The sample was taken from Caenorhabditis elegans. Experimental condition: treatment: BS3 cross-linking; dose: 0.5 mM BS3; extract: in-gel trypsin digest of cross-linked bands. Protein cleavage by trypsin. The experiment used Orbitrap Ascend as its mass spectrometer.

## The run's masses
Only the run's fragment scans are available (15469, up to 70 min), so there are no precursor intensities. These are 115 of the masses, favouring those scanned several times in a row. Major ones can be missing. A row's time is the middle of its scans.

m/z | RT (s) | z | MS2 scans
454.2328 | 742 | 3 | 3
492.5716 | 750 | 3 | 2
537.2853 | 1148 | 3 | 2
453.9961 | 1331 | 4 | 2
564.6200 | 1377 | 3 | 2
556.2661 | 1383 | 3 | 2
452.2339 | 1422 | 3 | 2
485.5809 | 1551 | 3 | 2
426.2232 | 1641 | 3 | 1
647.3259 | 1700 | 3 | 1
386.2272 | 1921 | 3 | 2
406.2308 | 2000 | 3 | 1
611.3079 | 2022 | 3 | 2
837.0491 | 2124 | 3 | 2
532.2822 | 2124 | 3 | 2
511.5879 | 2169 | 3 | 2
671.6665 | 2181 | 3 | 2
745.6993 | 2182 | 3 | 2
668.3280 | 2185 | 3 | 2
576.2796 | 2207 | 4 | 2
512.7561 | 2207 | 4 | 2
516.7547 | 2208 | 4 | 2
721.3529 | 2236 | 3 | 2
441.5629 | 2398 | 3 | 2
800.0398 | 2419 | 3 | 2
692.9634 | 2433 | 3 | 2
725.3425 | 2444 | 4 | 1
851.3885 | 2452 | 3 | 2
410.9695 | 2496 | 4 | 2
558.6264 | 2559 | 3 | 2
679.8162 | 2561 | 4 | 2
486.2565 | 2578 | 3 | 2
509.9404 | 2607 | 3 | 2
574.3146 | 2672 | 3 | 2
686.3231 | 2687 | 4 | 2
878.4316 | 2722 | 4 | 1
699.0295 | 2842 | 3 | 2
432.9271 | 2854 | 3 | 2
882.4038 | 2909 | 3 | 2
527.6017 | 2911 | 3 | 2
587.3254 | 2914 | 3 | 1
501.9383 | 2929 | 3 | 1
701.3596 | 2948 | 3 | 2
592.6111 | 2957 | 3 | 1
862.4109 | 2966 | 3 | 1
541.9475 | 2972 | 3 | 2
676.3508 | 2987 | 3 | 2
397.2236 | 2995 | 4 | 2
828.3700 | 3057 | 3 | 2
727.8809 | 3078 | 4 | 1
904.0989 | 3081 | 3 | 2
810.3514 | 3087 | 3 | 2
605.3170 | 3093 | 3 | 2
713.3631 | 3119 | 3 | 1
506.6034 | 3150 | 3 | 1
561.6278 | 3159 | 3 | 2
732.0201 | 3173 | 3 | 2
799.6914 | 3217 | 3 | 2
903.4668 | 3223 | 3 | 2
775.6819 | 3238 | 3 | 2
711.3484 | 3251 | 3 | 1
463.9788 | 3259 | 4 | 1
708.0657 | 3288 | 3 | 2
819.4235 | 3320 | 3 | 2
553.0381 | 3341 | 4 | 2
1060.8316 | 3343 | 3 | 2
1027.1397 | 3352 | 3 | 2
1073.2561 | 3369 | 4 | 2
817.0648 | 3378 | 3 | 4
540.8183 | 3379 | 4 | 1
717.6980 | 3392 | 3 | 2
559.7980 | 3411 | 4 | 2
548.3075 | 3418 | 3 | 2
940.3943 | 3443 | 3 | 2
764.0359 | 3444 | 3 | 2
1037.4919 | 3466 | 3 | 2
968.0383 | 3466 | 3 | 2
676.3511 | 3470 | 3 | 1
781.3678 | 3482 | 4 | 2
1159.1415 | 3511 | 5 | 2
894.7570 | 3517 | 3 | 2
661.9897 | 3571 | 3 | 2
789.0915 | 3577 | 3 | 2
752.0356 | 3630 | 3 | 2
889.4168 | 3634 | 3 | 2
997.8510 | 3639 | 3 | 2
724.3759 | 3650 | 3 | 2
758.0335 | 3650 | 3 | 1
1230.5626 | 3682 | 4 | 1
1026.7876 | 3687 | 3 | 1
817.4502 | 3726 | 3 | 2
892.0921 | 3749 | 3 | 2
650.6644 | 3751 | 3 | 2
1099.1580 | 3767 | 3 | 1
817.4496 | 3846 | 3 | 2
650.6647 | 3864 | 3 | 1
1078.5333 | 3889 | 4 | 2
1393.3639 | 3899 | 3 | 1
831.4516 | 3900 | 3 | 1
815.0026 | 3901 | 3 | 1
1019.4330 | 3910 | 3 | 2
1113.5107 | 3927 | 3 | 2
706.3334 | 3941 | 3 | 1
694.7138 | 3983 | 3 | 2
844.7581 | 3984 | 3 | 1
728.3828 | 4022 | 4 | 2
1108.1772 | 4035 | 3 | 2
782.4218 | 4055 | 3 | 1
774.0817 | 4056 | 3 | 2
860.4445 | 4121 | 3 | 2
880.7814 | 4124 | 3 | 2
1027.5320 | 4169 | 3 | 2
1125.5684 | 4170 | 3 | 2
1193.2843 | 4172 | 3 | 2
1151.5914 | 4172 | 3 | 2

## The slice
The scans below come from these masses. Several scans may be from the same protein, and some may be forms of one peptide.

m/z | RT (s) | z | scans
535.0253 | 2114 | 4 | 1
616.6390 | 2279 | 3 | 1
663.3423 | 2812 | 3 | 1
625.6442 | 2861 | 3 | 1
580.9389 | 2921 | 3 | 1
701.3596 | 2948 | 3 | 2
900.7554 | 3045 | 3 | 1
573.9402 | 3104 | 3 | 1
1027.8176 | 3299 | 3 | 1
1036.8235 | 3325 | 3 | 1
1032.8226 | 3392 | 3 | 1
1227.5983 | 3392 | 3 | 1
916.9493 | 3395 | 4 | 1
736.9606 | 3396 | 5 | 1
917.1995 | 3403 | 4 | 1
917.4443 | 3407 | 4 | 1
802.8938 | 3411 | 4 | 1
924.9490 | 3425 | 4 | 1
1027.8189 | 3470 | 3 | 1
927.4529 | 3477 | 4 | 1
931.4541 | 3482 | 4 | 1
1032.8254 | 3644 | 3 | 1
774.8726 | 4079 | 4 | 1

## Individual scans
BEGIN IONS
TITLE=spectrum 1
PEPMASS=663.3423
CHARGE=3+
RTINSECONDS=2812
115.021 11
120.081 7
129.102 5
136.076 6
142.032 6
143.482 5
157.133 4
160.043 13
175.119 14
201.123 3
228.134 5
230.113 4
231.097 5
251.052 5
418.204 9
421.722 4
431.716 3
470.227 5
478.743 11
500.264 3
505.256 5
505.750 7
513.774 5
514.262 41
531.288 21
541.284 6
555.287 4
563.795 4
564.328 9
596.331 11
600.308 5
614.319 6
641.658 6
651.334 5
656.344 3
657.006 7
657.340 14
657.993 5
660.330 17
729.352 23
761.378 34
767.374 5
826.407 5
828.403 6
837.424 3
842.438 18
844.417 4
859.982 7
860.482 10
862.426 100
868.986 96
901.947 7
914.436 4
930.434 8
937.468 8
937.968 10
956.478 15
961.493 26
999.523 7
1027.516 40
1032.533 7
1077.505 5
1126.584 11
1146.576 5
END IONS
Leading candidate: IRDNTELNAVTTELQDR (prob. 0.99)
Peak identities:
175.119	y1+
418.204	y3+
531.288	y4+
660.330	y5+
761.378	y6+
862.426	y7+
431.716	y7++
961.493	y8+
1032.533	y9+
1146.576	y10+
937.968	y16++
600.308	b5+
729.352	b6+
842.438	b7+
421.722	b7++
956.478	b8+
478.743	b8++
1027.516	b9+
514.262	b9++
1126.584	b10+
563.795	b10++
614.319	b11++
844.417	y7-H2O+
470.227	b8-NH3++
505.256	b9-H2O++
505.750	b9-NH3++
555.287	b10-NH3++
999.523	a9+
657.340	prec-H2O+++
201.123	VT internal
228.134	LN internal
231.097	TE internal

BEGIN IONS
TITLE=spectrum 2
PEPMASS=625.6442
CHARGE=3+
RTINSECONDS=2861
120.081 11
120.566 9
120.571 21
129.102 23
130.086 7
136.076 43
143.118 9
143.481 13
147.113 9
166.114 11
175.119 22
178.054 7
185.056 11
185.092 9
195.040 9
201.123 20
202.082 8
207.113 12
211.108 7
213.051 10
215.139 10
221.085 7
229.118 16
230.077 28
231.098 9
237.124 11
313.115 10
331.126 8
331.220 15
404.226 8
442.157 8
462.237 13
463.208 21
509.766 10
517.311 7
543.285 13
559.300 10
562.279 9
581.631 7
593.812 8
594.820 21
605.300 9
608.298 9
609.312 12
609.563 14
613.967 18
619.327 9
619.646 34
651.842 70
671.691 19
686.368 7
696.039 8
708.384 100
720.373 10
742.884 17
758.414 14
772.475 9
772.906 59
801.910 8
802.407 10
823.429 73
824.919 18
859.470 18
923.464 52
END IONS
Leading candidate: DNTELNAVT[Formyl]TELQDRK (prob. 0.40); DNTELNAVTT[Formyl]ELQDRK (prob. 0.40)
Peak identities under the best match:
147.113	y1+
509.766	y8++
559.300	y9++
594.820	y10++
651.842	y11++
708.384	y12++
772.906	y13++
823.429	y14++
230.077	b2+
331.126	b3+
129.102	y1-H2O+
130.086	y1-NH3+
213.051	b2-NH3+
313.115	b3-H2O+
442.157	b4-H2O+
202.082	a2+
619.646	prec-H2O+++
201.123	VT[Formyl]-CO internal
211.108	VT[Formyl]-H2O internal
229.118	VT[Formyl] internal
231.098	TE internal

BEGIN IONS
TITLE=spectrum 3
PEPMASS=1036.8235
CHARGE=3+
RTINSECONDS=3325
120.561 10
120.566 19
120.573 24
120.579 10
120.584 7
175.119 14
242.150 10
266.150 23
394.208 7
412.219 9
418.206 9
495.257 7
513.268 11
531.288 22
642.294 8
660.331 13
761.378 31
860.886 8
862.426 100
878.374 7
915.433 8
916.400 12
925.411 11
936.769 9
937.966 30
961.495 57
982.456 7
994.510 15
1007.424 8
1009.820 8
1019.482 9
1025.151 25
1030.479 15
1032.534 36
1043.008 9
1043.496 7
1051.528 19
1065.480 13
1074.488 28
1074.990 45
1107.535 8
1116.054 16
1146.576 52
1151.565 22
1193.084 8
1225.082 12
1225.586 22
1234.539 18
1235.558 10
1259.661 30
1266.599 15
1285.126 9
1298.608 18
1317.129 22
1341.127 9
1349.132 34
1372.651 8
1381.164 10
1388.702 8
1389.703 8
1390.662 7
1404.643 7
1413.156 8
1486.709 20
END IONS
Relative to scan 1, this peptide measures about 1120.44 Da heavier. Shared peaks include scan 1's y4+, y5+, y6+, y7+, y8+, y9+, y10+ and y16++. Moved by the same mass, divided by the ion's charge: that scan's b9++ to 1074.488 (b19++ here).
Leading candidate: [Formyl]-GTLQTMM[Oxidation]AENIRDNTELNAVTTELQDR (prob. 0.50); GT[Formyl]LQTMM[Oxidation]AENIRDNTELNAVTTELQDR (prob. 0.30)
Peak identities under the best match:
175.119	y1+
418.206	y3+
531.288	y4+
266.150	y4++
660.331	y5+
761.378	y6+
862.426	y7+
961.495	y8+
1032.534	y9+
1146.576	y10+
1259.661	y11+
1388.702	y12+
937.966	y16++
994.510	y17++
1051.528	y18++
1116.054	y19++
1151.565	y20++
1341.127	y23++
878.374	b8+
1007.424	b9+
1234.539	b11+
1390.662	b12+
860.886	b15++
925.411	b16++
1074.488	b19++
1225.082	b22++
1043.008	y18-NH3++
1107.535	y19-NH3++
642.294	b6-H2O+
1372.651	b12-H2O+
916.400	b16-H2O++
1065.480	b19-H2O++
242.150	LQ internal
1074.990	b19++ M+1
1225.586	b22++ M+1
1389.703	y12+ M+1

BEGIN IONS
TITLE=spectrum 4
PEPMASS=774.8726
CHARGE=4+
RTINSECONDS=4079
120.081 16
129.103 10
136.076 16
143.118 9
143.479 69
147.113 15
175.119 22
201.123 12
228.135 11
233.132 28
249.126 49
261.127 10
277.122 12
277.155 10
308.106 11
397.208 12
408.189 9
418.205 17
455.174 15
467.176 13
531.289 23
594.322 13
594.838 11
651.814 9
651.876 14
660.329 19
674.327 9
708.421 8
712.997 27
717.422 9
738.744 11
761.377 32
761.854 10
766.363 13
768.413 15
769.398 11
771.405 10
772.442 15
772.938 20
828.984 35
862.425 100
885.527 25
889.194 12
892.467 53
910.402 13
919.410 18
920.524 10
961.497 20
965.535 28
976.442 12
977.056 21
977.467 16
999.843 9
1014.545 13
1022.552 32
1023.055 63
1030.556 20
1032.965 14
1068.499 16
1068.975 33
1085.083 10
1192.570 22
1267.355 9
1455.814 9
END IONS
Leading candidate: GTLQTM[Dioxidation]MAENIRDNTELNAVTTELQDR (prob. 0.20); GTLQTMM[Dioxidation]AENIRDNTELNAVTTELQDR (prob. 0.15)
Peak identities under the best match:
175.119	y1+
418.205	y3+
531.289	y4+
660.329	y5+
761.377	y6+
862.425	y7+
961.497	y8+
919.410	b16++
1032.965	b18++
1068.499	b19++
910.402	b16-H2O++

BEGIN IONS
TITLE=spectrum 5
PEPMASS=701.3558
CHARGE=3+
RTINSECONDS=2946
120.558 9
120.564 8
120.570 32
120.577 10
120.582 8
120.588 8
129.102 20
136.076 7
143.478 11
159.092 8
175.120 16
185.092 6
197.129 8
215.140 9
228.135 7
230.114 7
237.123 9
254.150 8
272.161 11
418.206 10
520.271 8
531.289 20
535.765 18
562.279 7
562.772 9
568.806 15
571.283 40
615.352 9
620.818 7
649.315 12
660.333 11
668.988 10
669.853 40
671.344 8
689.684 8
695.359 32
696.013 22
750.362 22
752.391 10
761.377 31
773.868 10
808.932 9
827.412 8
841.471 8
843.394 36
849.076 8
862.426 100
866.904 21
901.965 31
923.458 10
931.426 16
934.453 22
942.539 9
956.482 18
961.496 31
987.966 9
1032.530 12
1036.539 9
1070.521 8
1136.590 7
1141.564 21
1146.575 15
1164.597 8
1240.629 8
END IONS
Compared with scan 1, this peptide measures about 114.04 Da heavier. Shared peaks include that scan's y3+, y4+, y5+, y6+, y7+, y8+, y9+ and y10+. Moved by the same mass, divided by the ion's charge: that scan's b6+ to 843.394 (b7+ here), b7+ to 956.482 (b8+ here), b8+ to 1070.521 (b9+ here), b8++ to 535.765 (b9++ here), b9+ to 1141.564 (b10+ here).
Leading candidate: NIRDNTELNAVTTELQDR (prob. 0.99)
Peak identities:
175.120	y1+
418.206	y3+
531.289	y4+
660.333	y5+
761.377	y6+
862.426	y7+
961.496	y8+
1032.530	y9+
1146.575	y10+
228.135	b2+
843.394	b7+
956.482	b8+
1070.521	b9+
535.765	b9++
1141.564	b10+
571.283	b10++
1240.629	b11+
620.818	b11++
671.344	b12++
562.279	b10-H2O++
562.772	b10-NH3++
695.359	prec-H2O+++
254.150	AVT-H2O internal
272.161	AVT internal

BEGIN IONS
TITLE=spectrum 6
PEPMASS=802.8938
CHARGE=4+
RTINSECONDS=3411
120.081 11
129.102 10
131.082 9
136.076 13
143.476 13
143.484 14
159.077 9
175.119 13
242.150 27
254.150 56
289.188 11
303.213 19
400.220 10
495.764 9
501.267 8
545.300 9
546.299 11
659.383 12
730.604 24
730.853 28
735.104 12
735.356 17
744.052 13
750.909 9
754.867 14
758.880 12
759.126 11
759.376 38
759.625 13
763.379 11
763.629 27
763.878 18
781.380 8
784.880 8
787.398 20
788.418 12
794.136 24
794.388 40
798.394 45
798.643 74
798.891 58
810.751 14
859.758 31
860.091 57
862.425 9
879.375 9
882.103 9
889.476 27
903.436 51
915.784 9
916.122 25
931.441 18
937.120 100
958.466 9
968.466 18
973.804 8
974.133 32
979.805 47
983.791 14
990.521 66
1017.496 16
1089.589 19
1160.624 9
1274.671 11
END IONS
Leading candidate: GTLQTMM[Oxidation]AENIRDNTELNAVTTELQDRK (prob. 0.55); GTLQTM[Oxidation]MAENIRDNTELNAVTTELQDRK (prob. 0.40)
Peak identities under the best match:
303.213	y2+
546.299	y4+
659.383	y5+
788.418	y6+
889.476	y7+
990.521	y8+
495.764	y8++
1089.589	y9+
545.300	y9++
1160.624	y10+
1274.671	y11+
744.052	y19+++
810.751	y21+++
859.758	y22+++
903.436	y23+++
937.120	y24+++
979.805	y25+++
735.104	y25++++
1017.496	y26+++
763.379	y26++++
159.077	b2+
400.220	b4+
501.267	b5+
129.102	y1-H2O+
254.150	b3-H2O+
131.082	a2+
798.394	prec-H2O++++
798.643	prec-NH3++++
242.150	LQ internal
735.356	y25++++ M+1
763.629	y26++++ M+1
763.878	y26++++ M+2
798.891	prec-NH3++++ M+1
860.091	y22+++ M+1

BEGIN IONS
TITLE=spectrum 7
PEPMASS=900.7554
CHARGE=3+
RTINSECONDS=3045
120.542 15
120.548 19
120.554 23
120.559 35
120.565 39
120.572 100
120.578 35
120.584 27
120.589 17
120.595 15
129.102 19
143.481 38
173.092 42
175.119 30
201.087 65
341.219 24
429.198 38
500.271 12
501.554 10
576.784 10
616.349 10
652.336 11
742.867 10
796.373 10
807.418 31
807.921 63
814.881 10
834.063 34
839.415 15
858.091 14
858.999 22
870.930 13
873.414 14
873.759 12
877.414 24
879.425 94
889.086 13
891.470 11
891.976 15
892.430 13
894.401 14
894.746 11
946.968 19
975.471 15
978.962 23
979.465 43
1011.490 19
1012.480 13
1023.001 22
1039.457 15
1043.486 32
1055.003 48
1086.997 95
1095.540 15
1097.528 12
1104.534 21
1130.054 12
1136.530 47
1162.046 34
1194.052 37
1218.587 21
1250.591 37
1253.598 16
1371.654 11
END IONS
Leading candidate: AELDVSESELKDMTIM[Oxidation]M[Oxidation]EQGQKR (prob. 0.99)
Peak identities:
175.119	y1+
616.349	y5+
892.430	y7+
1039.457	y8+
576.784	y9++
1253.598	y10+
870.930	y14++
978.962	y16++
1043.486	y17++
1086.997	y18++
1136.530	y19++
1194.052	y20++
796.373	y20+++
1250.591	y21++
834.063	y21+++
201.087	b2+
429.198	b4+
975.471	y8-CH4SO+
946.968	y16-CH4SO++
1011.490	y17-CH4SO++
1055.003	y18-CH4SO++
1104.534	y19-CH4SO++
1162.046	y20-CH4SO++
1218.587	y21-CH4SO++
173.092	a2+
879.425	prec-CH4SO+++
894.746	prec-H2O+++
979.465	y16++ M+1

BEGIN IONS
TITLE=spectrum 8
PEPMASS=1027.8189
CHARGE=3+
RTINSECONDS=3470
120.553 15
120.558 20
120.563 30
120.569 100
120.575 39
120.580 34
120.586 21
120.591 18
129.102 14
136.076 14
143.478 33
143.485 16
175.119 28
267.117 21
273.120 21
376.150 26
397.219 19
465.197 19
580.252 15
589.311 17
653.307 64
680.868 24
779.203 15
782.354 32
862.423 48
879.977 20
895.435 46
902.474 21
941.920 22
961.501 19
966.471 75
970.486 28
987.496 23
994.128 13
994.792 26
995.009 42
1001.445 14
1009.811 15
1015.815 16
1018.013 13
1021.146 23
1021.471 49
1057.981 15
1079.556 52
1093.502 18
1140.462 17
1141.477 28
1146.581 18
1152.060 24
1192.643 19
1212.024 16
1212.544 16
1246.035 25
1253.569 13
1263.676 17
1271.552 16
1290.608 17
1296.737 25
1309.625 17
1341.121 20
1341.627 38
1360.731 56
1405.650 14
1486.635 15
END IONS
Leading candidate: GTLQTMM[Oxidation]AENIRDN[Deamidated]TELNAVTTELQDR (prob. 0.50); GTLQTM[Oxidation]MAENIRDN[Deamidated]TELNAVTTELQDR (prob. 0.30)
Peak identities under the best match:
175.119	y1+
862.423	y7+
961.501	y8+
1146.581	y10+
995.009	y17++
1152.060	y20++
1341.627	y23++
1405.650	y24++
273.120	y2-NH3+
1309.625	y23-CH4SO++

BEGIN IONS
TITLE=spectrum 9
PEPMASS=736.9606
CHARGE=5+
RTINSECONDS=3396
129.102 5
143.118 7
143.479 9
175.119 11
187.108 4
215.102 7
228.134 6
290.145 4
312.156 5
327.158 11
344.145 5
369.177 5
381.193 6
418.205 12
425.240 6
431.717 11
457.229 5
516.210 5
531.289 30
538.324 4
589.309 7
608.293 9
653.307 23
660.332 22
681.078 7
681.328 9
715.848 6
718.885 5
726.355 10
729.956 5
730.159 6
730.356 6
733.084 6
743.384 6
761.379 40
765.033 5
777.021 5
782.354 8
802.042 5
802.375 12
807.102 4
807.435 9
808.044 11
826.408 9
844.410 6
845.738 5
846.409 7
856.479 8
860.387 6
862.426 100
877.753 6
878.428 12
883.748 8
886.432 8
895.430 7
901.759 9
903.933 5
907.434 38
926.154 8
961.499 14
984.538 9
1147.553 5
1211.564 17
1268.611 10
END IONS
Compared with scan 5, this peptide measures about 1578.72 Da heavier. The peaks in common include that scan's y1+, y3+, y4+, y5+, y6+, y7+ and y8+.
Leading candidate: VDELKGTLQTM[Oxidation]M[Oxidation]AENIRDNTELNAVTTELQDR (prob. 0.99)
Peak identities:
175.119	y1+
290.145	y2+
418.205	y3+
531.289	y4+
660.332	y5+
761.379	y6+
381.193	y6++
862.426	y7+
431.717	y7++
961.499	y8+
215.102	b2+
344.145	b3+
457.229	b4+
856.479	b8+
984.538	b9+
903.933	b16++
765.033	b20+++
1211.564	b21++
808.044	b21+++
845.738	b22+++
883.748	b23+++
907.434	b24+++
844.410	y7-H2O+
681.328	b12-H2O++
187.108	a2+
228.134	NI internal

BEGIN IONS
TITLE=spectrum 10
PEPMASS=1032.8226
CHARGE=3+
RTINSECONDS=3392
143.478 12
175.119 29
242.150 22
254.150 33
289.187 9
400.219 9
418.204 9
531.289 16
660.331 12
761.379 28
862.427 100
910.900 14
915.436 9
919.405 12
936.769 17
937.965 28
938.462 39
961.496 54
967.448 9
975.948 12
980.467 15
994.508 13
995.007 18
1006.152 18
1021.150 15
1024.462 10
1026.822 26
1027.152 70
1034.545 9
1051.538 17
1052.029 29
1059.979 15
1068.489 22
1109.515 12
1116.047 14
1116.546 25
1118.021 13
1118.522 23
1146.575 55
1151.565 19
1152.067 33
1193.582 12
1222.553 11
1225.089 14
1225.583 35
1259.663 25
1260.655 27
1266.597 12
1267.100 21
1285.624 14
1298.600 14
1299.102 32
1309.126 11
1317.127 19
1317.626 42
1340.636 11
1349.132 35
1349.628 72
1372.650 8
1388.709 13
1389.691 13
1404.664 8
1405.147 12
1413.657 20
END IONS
Against scan 9, this peptide measures about 584.32 Da lighter. The peaks in common include that scan's y1+, y3+, y4+, y5+, y6+, y7+ and y8+. Shifted by that mass, divided by the ion's charge: that scan's b9+ to 400.219 (b4+ here), b21++ to 919.405 (b16++ here).
Leading candidate: GTLQTM[Oxidation]M[Oxidation]AENIRDNTELNAVTTELQDR (prob. 0.99)
Peak identities:
175.119	y1+
418.204	y3+
531.289	y4+
660.331	y5+
761.379	y6+
862.427	y7+
961.496	y8+
1146.575	y10+
1259.663	y11+
1388.709	y12+
937.965	y16++
994.508	y17++
1116.047	y19++
1151.565	y20++
1225.089	y21++
1298.600	y22++
1349.132	y23++
400.219	b4+
1222.553	b11+
919.405	b16++
975.948	b17++
1068.489	b19++
1118.021	b20++
1266.597	y22-CH4SO++
1317.127	y23-CH4SO++
254.150	b3-H2O+
910.900	b16-NH3++
1024.462	b18-NH3++
1059.979	b19-NH3++
1109.515	b20-NH3++
1026.822	prec-H2O+++
1027.152	prec-NH3+++
242.150	LQ internal
938.462	y16++ M+1
995.007	y17++ M+1
1116.546	y19++ M+1
1118.522	b20++ M+1
1152.067	y20++ M+1
1225.583	y21++ M+1
1260.655	y11+ M+1
1267.100	y22-CH4SO++ M+1
1299.102	y22++ M+1
1317.626	y23-CH4SO++ M+1
1349.628	y23++ M+1

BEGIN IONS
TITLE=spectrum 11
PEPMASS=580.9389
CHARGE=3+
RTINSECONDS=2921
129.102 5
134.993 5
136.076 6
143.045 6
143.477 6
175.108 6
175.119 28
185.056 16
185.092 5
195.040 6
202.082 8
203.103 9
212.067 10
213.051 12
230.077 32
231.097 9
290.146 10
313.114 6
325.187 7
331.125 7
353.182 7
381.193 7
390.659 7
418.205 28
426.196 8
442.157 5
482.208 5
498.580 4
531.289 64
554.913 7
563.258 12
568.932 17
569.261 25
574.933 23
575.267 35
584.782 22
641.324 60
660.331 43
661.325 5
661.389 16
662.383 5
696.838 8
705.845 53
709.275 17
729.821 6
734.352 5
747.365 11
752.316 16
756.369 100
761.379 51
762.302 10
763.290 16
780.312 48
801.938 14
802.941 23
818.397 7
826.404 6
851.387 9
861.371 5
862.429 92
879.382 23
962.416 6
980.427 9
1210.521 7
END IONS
Leading candidate: no confident match

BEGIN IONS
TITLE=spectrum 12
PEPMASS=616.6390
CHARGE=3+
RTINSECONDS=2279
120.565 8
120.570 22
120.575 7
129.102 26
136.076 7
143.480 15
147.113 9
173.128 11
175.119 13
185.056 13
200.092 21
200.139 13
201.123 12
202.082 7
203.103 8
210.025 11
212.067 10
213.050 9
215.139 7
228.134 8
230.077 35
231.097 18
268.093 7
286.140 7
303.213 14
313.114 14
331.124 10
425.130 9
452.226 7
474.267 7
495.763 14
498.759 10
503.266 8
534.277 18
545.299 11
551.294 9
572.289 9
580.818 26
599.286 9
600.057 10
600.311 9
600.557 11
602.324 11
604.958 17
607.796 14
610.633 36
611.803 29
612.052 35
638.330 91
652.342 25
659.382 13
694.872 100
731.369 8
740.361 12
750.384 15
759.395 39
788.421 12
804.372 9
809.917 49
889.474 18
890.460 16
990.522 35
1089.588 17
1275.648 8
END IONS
Leading candidate: DNTELN[Deamidated]AVTTELQDRK (prob. 0.99)
Peak identities:
147.113	y1+
303.213	y2+
659.382	y5+
788.421	y6+
889.474	y7+
990.522	y8+
495.763	y8++
1089.588	y9+
545.299	y9++
580.818	y10++
1275.648	y11+
638.330	y11++
694.872	y12++
759.395	y13++
809.917	y14++
230.077	b2+
331.124	b3+
129.102	y1-H2O+
750.384	y13-H2O++
212.067	b2-H2O+
213.050	b2-NH3+
313.114	b3-H2O+
202.082	a2+
610.633	prec-H2O+++
173.128	VT-CO internal
201.123	VT internal
203.103	TT internal
231.097	TE internal
286.140	N[Deamidated]AV internal

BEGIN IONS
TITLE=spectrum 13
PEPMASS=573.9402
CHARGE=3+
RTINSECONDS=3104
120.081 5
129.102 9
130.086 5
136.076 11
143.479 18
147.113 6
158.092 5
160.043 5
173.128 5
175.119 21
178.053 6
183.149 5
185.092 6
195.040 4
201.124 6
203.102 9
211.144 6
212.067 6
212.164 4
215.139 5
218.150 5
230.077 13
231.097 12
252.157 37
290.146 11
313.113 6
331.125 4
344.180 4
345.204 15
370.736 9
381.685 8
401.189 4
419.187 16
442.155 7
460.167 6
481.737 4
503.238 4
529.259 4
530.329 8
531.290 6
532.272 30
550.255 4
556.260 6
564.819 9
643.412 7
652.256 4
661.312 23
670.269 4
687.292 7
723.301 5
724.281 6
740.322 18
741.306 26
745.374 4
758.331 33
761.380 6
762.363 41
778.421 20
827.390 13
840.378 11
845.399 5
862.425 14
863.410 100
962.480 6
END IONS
Against scan 12, this peptide measures about 128.10 Da lighter. The peaks in common include that scan's b2+ and b3+. Moved by the same mass: scan 12's y2+ to 175.119 (y1+ here).
Leading candidate: DNTELNAVTTELQ[Deamidated]DR (prob. 0.99)
Peak identities:
175.119	y1+
290.146	y2+
419.187	y3+
532.272	y4+
661.312	y5+
762.363	y6+
381.685	y6++
863.410	y7+
962.480	y8+
230.077	b2+
331.125	b3+
460.167	b4+
687.292	b6+
758.331	b7+
158.092	y1-NH3+
845.399	y7-H2O+
212.067	b2-H2O+
313.113	b3-H2O+
442.155	b4-H2O+
670.269	b6-NH3+
740.322	b7-H2O+
741.306	b7-NH3+
840.378	b8-NH3+
173.128	VT-CO internal
185.092	TT-H2O internal
201.124	VT internal
203.102	TT internal
231.097	TE internal
344.180	TEL internal

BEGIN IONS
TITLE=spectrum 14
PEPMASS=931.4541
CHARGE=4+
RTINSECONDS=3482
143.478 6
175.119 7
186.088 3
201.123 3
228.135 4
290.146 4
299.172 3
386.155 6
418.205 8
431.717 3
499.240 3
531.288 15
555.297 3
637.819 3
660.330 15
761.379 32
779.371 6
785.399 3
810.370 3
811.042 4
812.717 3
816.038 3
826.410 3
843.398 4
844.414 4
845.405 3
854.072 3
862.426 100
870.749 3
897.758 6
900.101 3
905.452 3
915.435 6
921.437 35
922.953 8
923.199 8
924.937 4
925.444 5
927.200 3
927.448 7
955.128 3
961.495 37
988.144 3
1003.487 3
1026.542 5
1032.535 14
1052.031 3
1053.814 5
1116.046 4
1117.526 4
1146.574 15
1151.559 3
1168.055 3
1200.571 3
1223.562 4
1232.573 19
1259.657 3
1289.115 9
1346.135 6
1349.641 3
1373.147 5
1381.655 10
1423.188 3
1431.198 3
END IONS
Relative to scan 9, this peptide measures about 42.02 Da heavier. Recurring here: that scan's y2+, y3+, y4+, y5+, y6+, y7+, y7++ and y8+. Shifted by that mass, divided by the ion's charge: scan 9's b16++ to 924.937, b21++ to 1232.573, b23+++ to 897.758, b24+++ to 921.437.
Leading candidate: VDELK[Carboxymethyl]GTLQTMM[Oxidation]AENIRDNTELNAVTTELQDR (prob. 0.50); VDELK[Carboxymethyl]GTLQTM[Oxidation]MAENIRDNTELNAVTTELQDR (prob. 0.15)
Peak identities under the best match:
175.119	y1+
290.146	y2+
418.205	y3+
531.288	y4+
660.330	y5+
761.379	y6+
862.426	y7+
431.717	y7++
961.495	y8+
1032.535	y9+
1146.574	y10+
1259.657	y11+
1116.046	y19++
1151.559	y20++
637.819	b11++
924.937	b16++
1117.526	b19++
1168.055	b20++
1232.573	b21++
1289.115	b22++
1346.135	b23++
897.758	b23+++
1381.655	b24++
921.437	b24+++
1431.198	b25++
988.144	b26+++
844.414	y7-H2O+
845.405	y7-NH3+
1223.562	b21-H2O++
1373.147	b24-NH3++
927.200	prec-NH3++++
186.088	NA internal
201.123	VT internal
228.135	NI internal
299.172	LNA internal
925.444	b16++ M+1
927.448	prec-NH3++++ M+1

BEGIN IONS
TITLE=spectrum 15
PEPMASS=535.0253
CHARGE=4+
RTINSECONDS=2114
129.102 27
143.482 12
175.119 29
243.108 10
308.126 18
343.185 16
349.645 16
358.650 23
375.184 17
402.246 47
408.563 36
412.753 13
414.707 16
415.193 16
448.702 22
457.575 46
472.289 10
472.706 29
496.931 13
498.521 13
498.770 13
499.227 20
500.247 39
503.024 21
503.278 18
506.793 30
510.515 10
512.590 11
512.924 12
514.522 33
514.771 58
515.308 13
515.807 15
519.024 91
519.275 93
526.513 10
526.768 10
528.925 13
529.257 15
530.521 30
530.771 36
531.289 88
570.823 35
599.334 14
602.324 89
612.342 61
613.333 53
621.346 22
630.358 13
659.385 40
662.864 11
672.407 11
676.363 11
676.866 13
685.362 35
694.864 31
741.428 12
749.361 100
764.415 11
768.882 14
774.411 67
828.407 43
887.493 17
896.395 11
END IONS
Leading candidate: RVDELKGTLQTM[Oxidation]M[Oxidation]AENIR (prob. 0.99)
Peak identities:
175.119	y1+
402.246	y3+
531.289	y4+
602.324	y5+
749.361	y6+
375.184	y6++
896.395	y7+
448.702	y7++
499.227	y8++
500.247	b4+
613.333	b5+
741.428	b6+
506.793	b9++
570.823	b10++
621.346	b11++
694.864	b12++
512.590	b13+++
685.362	y6-CH4SO+
343.185	y6-CH4SO++
612.342	b11-H2O++
519.024	prec-CH4SO++++
530.521	prec-H2O++++
530.771	prec-NH3++++
512.924	b13+++ M+1
519.275	prec-CH4SO++++ M+1

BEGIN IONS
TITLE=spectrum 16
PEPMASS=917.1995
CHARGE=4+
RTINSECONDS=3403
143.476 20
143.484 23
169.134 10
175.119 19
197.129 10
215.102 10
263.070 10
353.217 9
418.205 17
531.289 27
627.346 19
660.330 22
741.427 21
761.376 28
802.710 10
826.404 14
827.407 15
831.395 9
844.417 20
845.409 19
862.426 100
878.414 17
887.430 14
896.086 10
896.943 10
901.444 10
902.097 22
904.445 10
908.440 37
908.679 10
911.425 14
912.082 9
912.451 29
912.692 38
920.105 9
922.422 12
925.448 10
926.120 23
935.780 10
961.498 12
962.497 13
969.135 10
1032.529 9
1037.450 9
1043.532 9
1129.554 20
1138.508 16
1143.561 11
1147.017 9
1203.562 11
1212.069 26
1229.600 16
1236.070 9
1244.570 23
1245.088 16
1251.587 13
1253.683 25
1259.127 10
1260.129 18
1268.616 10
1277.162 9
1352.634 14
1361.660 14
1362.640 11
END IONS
Leading candidate: VDELKGTLQTM[Oxidation]MAENIRDNTELNAVTTELQDR picked at isotope +1 (prob. 0.85)
Peak identities:
175.119	y1+
418.205	y3+
531.289	y4+
660.330	y5+
761.376	y6+
862.426	y7+
961.498	y8+
1032.529	y9+
215.102	b2+
1203.562	b21++
802.710	b21+++
878.414	b23+++
1352.634	b24++
902.097	b24+++
844.417	y7-H2O+
845.409	y7-NH3+
1129.554	y10-NH3+
887.430	b16-NH3++
1251.587	b22-NH3++
912.451	prec-H2O++++
912.692	prec-NH3++++
962.497	y8+ M+1

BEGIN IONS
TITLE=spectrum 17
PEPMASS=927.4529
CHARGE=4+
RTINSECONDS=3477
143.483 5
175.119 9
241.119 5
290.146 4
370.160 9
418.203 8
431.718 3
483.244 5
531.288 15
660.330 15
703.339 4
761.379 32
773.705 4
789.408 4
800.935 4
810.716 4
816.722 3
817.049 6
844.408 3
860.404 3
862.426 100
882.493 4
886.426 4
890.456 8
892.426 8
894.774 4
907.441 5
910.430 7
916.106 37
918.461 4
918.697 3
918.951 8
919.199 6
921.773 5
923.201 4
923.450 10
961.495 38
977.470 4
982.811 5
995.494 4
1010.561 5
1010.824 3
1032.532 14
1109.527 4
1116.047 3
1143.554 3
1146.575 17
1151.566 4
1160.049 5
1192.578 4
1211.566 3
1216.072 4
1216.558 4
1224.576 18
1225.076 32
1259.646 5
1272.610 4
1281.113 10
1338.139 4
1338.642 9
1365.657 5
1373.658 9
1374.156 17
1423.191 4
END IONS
Leading candidate: [Acetyl]-VDELKGTLQTMM[Oxidation]AENIRDNTELNAVTTELQDR (prob. 0.25); [Acetyl]-VDELKGTLQTM[Oxidation]MAENIRDNTELNAVTTELQDR (prob. 0.05)
Peak identities under the best match:
175.119	y1+
290.146	y2+
418.203	y3+
531.288	y4+
660.330	y5+
761.379	y6+
862.426	y7+
431.718	y7++
961.495	y8+
1032.532	y9+
1146.575	y10+
1116.047	y19++
1151.566	y20++
1225.076	y21++
703.339	b12++
860.404	b15++
1109.527	b19++
1160.049	b20++
773.705	b20+++
1224.576	b21++
816.722	b21+++
1281.113	b22++
1338.139	b23++
892.426	b23+++
1373.658	b24++
916.106	b24+++
1423.191	b25++
982.811	b26+++
844.408	y7-H2O+
1272.610	b22-NH3++
923.201	prec-NH3++++
923.450	prec-NH3++++ M+1
1338.642	b23++ M+1
1374.156	b24++ M+1

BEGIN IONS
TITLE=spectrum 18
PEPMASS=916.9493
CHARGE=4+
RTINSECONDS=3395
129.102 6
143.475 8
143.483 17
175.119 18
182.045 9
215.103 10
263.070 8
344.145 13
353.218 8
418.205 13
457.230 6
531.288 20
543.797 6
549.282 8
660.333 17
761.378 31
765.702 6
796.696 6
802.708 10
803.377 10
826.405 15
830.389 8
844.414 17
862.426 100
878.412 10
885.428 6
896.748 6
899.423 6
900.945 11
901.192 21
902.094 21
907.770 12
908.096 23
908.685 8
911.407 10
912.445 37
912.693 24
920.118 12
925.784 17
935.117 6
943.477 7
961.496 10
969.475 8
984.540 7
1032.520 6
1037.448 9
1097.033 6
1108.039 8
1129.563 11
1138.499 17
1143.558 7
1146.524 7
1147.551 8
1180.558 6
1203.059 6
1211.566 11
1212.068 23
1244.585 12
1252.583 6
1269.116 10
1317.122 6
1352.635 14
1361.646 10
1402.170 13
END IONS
Leading candidate: VDELKGTLQTM[Oxidation]MAENIRDNTELNAVTTELQDR (prob. 0.45); VDELKGTLQTMM[Oxidation]AENIRDNTELNAVTTELQDR (prob. 0.45)
Peak identities under the best match:
175.119	y1+
418.205	y3+
531.288	y4+
660.333	y5+
761.378	y6+
862.426	y7+
961.496	y8+
1032.520	y9+
215.103	b2+
344.145	b3+
457.230	b4+
984.540	b9+
802.708	b21+++
1317.122	b23++
878.412	b23+++
1352.635	b24++
902.094	b24+++
1402.170	b25++
935.117	b25+++
844.414	y7-H2O+
943.477	y8-H2O+
1129.563	y10-NH3+
830.389	b15-H2O++
900.945	prec-CH4SO++++
912.445	prec-H2O++++
912.693	prec-NH3++++
901.192	prec-CH4SO++++ M+1

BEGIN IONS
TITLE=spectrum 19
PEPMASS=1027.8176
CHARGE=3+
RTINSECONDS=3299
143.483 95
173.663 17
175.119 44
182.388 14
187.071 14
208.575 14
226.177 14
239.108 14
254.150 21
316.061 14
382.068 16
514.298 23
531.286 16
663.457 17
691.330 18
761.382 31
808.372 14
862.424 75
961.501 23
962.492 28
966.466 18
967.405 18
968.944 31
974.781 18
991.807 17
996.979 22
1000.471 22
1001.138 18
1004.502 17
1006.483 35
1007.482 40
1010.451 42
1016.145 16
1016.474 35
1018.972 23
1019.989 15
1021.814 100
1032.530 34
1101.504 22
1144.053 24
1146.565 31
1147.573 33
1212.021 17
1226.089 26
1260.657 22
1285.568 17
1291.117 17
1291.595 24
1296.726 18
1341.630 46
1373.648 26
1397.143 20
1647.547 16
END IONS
Relative to scan 10, this peptide measures about 15.01 Da lighter. The peaks in common include that scan's y1+, y4+, y6+, y7+ and y8+. Moved by the same mass, divided by the ion's charge: scan 10's y22++ to 1291.117, y23++ to 1341.630.
Leading candidate: GTLQTMM[Oxidation]AENIRDNTELN[Deamidated]AVTTELQDR (prob. 0.55); GTLQTM[Oxidation]MAENIRDNTELN[Deamidated]AVTTELQDR (prob. 0.35)
Peak identities under the best match:
175.119	y1+
531.286	y4+
761.382	y6+
862.424	y7+
961.501	y8+
1032.530	y9+
1147.573	y10+
1260.657	y11+
1291.117	y22++
1341.630	y23++
1397.143	y24-NH3++
254.150	b3-H2O+
1016.474	b18-H2O++
1101.504	b20-H2O++
1021.814	prec-H2O+++

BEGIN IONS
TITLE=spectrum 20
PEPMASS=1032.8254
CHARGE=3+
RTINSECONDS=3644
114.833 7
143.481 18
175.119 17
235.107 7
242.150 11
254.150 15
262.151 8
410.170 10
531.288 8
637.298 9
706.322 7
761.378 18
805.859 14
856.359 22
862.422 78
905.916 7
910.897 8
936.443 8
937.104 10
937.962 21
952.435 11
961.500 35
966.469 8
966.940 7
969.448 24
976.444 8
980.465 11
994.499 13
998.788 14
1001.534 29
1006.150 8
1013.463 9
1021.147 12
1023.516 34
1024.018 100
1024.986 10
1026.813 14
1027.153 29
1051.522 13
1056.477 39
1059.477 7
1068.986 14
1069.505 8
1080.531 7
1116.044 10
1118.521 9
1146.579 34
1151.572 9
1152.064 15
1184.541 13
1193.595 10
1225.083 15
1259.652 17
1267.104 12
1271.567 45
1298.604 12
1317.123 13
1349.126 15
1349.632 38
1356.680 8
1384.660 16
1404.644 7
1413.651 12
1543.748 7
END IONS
Same precursor as scan 10, but 4 min later. Shared peaks include that scan's y11+, y16++, y17++, y19++, y20++, y21++, y22++ and y23++.
Leading candidate: GTLQTM[Oxidation]M[Oxidation]AENIRDNTELNAVTTELQDR (prob. 0.99)
Peak identities:
175.119	y1+
531.288	y4+
761.378	y6+
862.422	y7+
961.500	y8+
1146.579	y10+
1259.652	y11+
937.962	y16++
994.499	y17++
1051.522	y18++
1116.044	y19++
1151.572	y20++
1225.083	y21++
1298.604	y22++
1349.126	y23++
1317.123	y23-CH4SO++
1404.644	y24-NH3++
254.150	b3-H2O+
910.897	b16-NH3++
966.940	b17-H2O++
1059.477	b19-H2O++
1026.813	prec-H2O+++
1027.153	prec-NH3+++
1152.064	y20++ M+1
1349.632	y23++ M+1

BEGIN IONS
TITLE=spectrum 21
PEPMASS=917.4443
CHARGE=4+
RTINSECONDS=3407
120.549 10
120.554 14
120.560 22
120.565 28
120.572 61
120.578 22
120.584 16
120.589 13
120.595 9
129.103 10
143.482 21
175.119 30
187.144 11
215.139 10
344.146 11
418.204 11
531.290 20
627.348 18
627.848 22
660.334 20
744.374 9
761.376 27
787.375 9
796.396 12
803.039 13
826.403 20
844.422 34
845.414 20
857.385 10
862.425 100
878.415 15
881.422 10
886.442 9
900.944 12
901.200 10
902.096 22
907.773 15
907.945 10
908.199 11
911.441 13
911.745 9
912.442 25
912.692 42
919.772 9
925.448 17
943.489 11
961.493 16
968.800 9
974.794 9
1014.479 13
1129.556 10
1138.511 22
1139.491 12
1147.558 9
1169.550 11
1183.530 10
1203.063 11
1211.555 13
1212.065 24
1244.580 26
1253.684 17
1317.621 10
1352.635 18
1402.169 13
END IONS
Leading candidate: VDELKGTLQTM[Oxidation]MAENIRDNTELN[Deamidated]AVTTELQDR picked at isotope +1 (prob. 0.75); VDELKGTLQTM[Oxidation]MAENIRDN[Deamidated]TELNAVTTELQDR picked at isotope +1 (prob. 0.10); VDELKGTLQTM[Oxidation]MAEN[Deamidated]IRDNTELNAVTTELQDR picked at isotope +1 (prob. 0.05)
Peak identities under the best match:
175.119	y1+
418.204	y3+
531.290	y4+
660.334	y5+
761.376	y6+
862.425	y7+
961.493	y8+
1147.558	y10+
344.146	b3+
1317.621	b23++
844.422	y7-H2O+
943.489	y8-H2O+
1129.556	y10-H2O+
901.200	prec-CH4SO++++
912.692	prec-H2O++++

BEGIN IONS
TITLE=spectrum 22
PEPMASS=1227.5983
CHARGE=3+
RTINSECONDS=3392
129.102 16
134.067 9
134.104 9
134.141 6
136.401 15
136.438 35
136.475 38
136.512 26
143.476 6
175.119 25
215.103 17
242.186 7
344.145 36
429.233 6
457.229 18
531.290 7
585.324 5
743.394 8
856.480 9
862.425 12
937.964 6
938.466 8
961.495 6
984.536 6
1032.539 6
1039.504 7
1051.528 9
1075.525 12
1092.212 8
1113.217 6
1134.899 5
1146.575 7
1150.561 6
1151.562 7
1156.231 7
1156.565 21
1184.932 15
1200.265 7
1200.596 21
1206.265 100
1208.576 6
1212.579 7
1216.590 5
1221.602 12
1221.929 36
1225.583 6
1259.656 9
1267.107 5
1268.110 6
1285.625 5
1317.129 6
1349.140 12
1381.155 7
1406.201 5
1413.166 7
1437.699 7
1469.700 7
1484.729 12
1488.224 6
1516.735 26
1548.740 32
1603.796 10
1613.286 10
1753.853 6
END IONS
The same neutral mass as scan 9, in a different charge state and at about the same time. Recurring here: scan 9's b3+, b4+, b8+, b9+, y1+, y4+, y7+ and y8+.
Leading candidate: VDELKGTLQTM[Oxidation]M[Oxidation]AENIRDNTELNAVTTELQDR (prob. 0.99)
Peak identities:
175.119	y1+
531.290	y4+
862.425	y7+
961.495	y8+
1032.539	y9+
1146.575	y10+
1259.656	y11+
1603.796	y14+
937.964	y16++
1051.528	y18++
1151.562	y20++
1349.140	y23++
1413.166	y24++
1469.700	y25++
1548.740	y27++
1113.217	y29+++
1156.231	y30+++
215.103	b2+
344.145	b3+
457.229	b4+
585.324	b5+
743.394	b7+
856.480	b8+
984.536	b9+
1039.504	b18++
1268.110	b22++
1753.853	b31++
1317.129	y23-CH4SO++
1381.155	y24-CH4SO++
1437.699	y25-CH4SO++
1516.735	y27-CH4SO++
429.233	a4+
1206.265	prec-CH4SO+++
1221.602	prec-H2O+++
1221.929	prec-NH3+++
242.186	LK internal
938.466	y16++ M+1
1156.565	y30+++ M+1

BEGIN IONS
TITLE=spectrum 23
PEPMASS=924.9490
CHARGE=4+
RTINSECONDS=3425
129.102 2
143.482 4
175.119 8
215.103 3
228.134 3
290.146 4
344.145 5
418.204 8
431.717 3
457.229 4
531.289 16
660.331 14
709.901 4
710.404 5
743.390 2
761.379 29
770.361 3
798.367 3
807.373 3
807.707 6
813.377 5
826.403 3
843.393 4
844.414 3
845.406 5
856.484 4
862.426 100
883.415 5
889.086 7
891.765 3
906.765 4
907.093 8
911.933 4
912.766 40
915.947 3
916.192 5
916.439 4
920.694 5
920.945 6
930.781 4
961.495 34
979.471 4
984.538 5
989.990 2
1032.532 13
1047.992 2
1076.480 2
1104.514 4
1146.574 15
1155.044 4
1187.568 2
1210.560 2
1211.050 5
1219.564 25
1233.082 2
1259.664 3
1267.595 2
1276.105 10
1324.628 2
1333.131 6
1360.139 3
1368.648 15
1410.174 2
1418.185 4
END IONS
Relative to scan 22, this peptide measures about 15.99 Da heavier. Shared peaks include scan 22's b9+, y1+, y4+, y7+, y8+, y9+, y10+ and y11+. Moved by the same mass, divided by the ion's charge: that scan's b22++ to 1276.105.
Leading candidate: VDELKGTLQTM[Oxidation]M[Dioxidation]AENIRDNTELNAVTTELQDR (prob. 0.85)
Peak identities:
175.119	y1+
290.146	y2+
418.204	y3+
531.289	y4+
660.331	y5+
761.379	y6+
862.426	y7+
431.717	y7++
961.495	y8+
1032.532	y9+
1146.574	y10+
1259.664	y11+
1233.082	y21++
215.103	b2+
344.145	b3+
457.229	b4+
743.390	b7+
856.484	b8+
984.538	b9+
798.367	b14++
911.933	b16++
989.990	b17++
1104.514	b19++
1155.044	b20++
770.361	b20+++
1219.564	b21++
813.377	b21+++
1276.105	b22++
1333.131	b23++
889.086	b23+++
1368.648	b24++
912.766	b24+++
1418.185	b25++
979.471	b26+++
844.414	y7-H2O+
845.406	y7-NH3+
1210.560	b21-H2O++
1211.050	b21-NH3++
1267.595	b22-NH3++
1360.139	b24-NH3++
920.694	prec-NH3++++
228.134	NI internal
920.945	prec-NH3++++ M+1

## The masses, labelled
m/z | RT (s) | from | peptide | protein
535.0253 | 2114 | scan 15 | RVDELKGTLQTM[Oxidation]M[Oxidation]AENIR | dpy-27
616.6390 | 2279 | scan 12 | DNTELN[Deamidated]AVTTELQDRK | dpy-27
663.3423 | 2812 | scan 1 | IRDNTELNAVTTELQDR | dpy-27
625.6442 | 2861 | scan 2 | DNTELNAVT[Formyl]TELQDRK (site uncertain) | dpy-27
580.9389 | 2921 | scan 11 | not assigned | -
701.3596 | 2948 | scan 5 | NIRDNTELNAVTTELQDR | dpy-27
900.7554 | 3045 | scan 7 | AELDVSESELKDMTIM[Oxidation]M[Oxidation]EQGQKR | dpy-27
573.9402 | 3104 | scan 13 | DNTELNAVTTELQ[Deamidated]DR | dpy-27
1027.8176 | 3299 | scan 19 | GTLQTMM[Oxidation]AENIRDNTELN[Deamidated]AVTTELQDR (site uncertain) | dpy-27
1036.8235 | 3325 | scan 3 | [Formyl]-GTLQTMM[Oxidation]AENIRDNTELNAVTTELQDR (uncertain) | dpy-27, if the peptide is right
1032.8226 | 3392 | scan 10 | GTLQTM[Oxidation]M[Oxidation]AENIRDNTELNAVTTELQDR | dpy-27
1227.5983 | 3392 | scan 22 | VDELKGTLQTM[Oxidation]M[Oxidation]AENIRDNTELNAVTTELQDR | dpy-27
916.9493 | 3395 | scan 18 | VDELKGTLQTM[Oxidation]MAENIRDNTELNAVTTELQDR (site uncertain) | dpy-27
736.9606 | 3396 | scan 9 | VDELKGTLQTM[Oxidation]M[Oxidation]AENIRDNTELNAVTTELQDR | dpy-27
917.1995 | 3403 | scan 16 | VDELKGTLQTM[Oxidation]MAENIRDNTELNAVTTELQDR picked at isotope +1 | dpy-27
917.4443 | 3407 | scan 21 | VDELKGTLQTM[Oxidation]MAENIRDNTELN[Deamidated]AVTTELQDR picked at isotope +1 (uncertain) | dpy-27
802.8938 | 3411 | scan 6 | GTLQTMM[Oxidation]AENIRDNTELNAVTTELQDRK (site uncertain) | dpy-27
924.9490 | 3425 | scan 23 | VDELKGTLQTM[Oxidation]M[Dioxidation]AENIRDNTELNAVTTELQDR | dpy-27
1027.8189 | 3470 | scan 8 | GTLQTMM[Oxidation]AENIRDN[Deamidated]TELNAVTTELQDR (only a guess) | dpy-27, if the peptide is right
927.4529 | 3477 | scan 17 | [Acetyl]-VDELKGTLQTMM[Oxidation]AENIRDNTELNAVTTELQDR (only a guess) | dpy-27, if the peptide is right
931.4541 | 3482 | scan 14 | VDELK[Carboxymethyl]GTLQTMM[Oxidation]AENIRDNTELNAVTTELQDR (uncertain) | dpy-27, if the peptide is right
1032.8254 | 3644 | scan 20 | GTLQTM[Oxidation]M[Oxidation]AENIRDNTELNAVTTELQDR | dpy-27
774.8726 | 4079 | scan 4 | GTLQTM[Dioxidation]MAENIRDNTELNAVTTELQDR (only a guess) | dpy-27, if the peptide is right

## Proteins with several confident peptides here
- Scans 1, 2, 5, 6, 7, 9, 10, 12, 13, 15, 16, 18, 19, 20, 21, 22 and 23: 9 peptides of Chromosome condensation protein dpy-27 (dpy-27, P48996). These scans cover residues 506-561 of its 1469 residues. Scans 3, 4, 8, 14 and 17 may belong here too.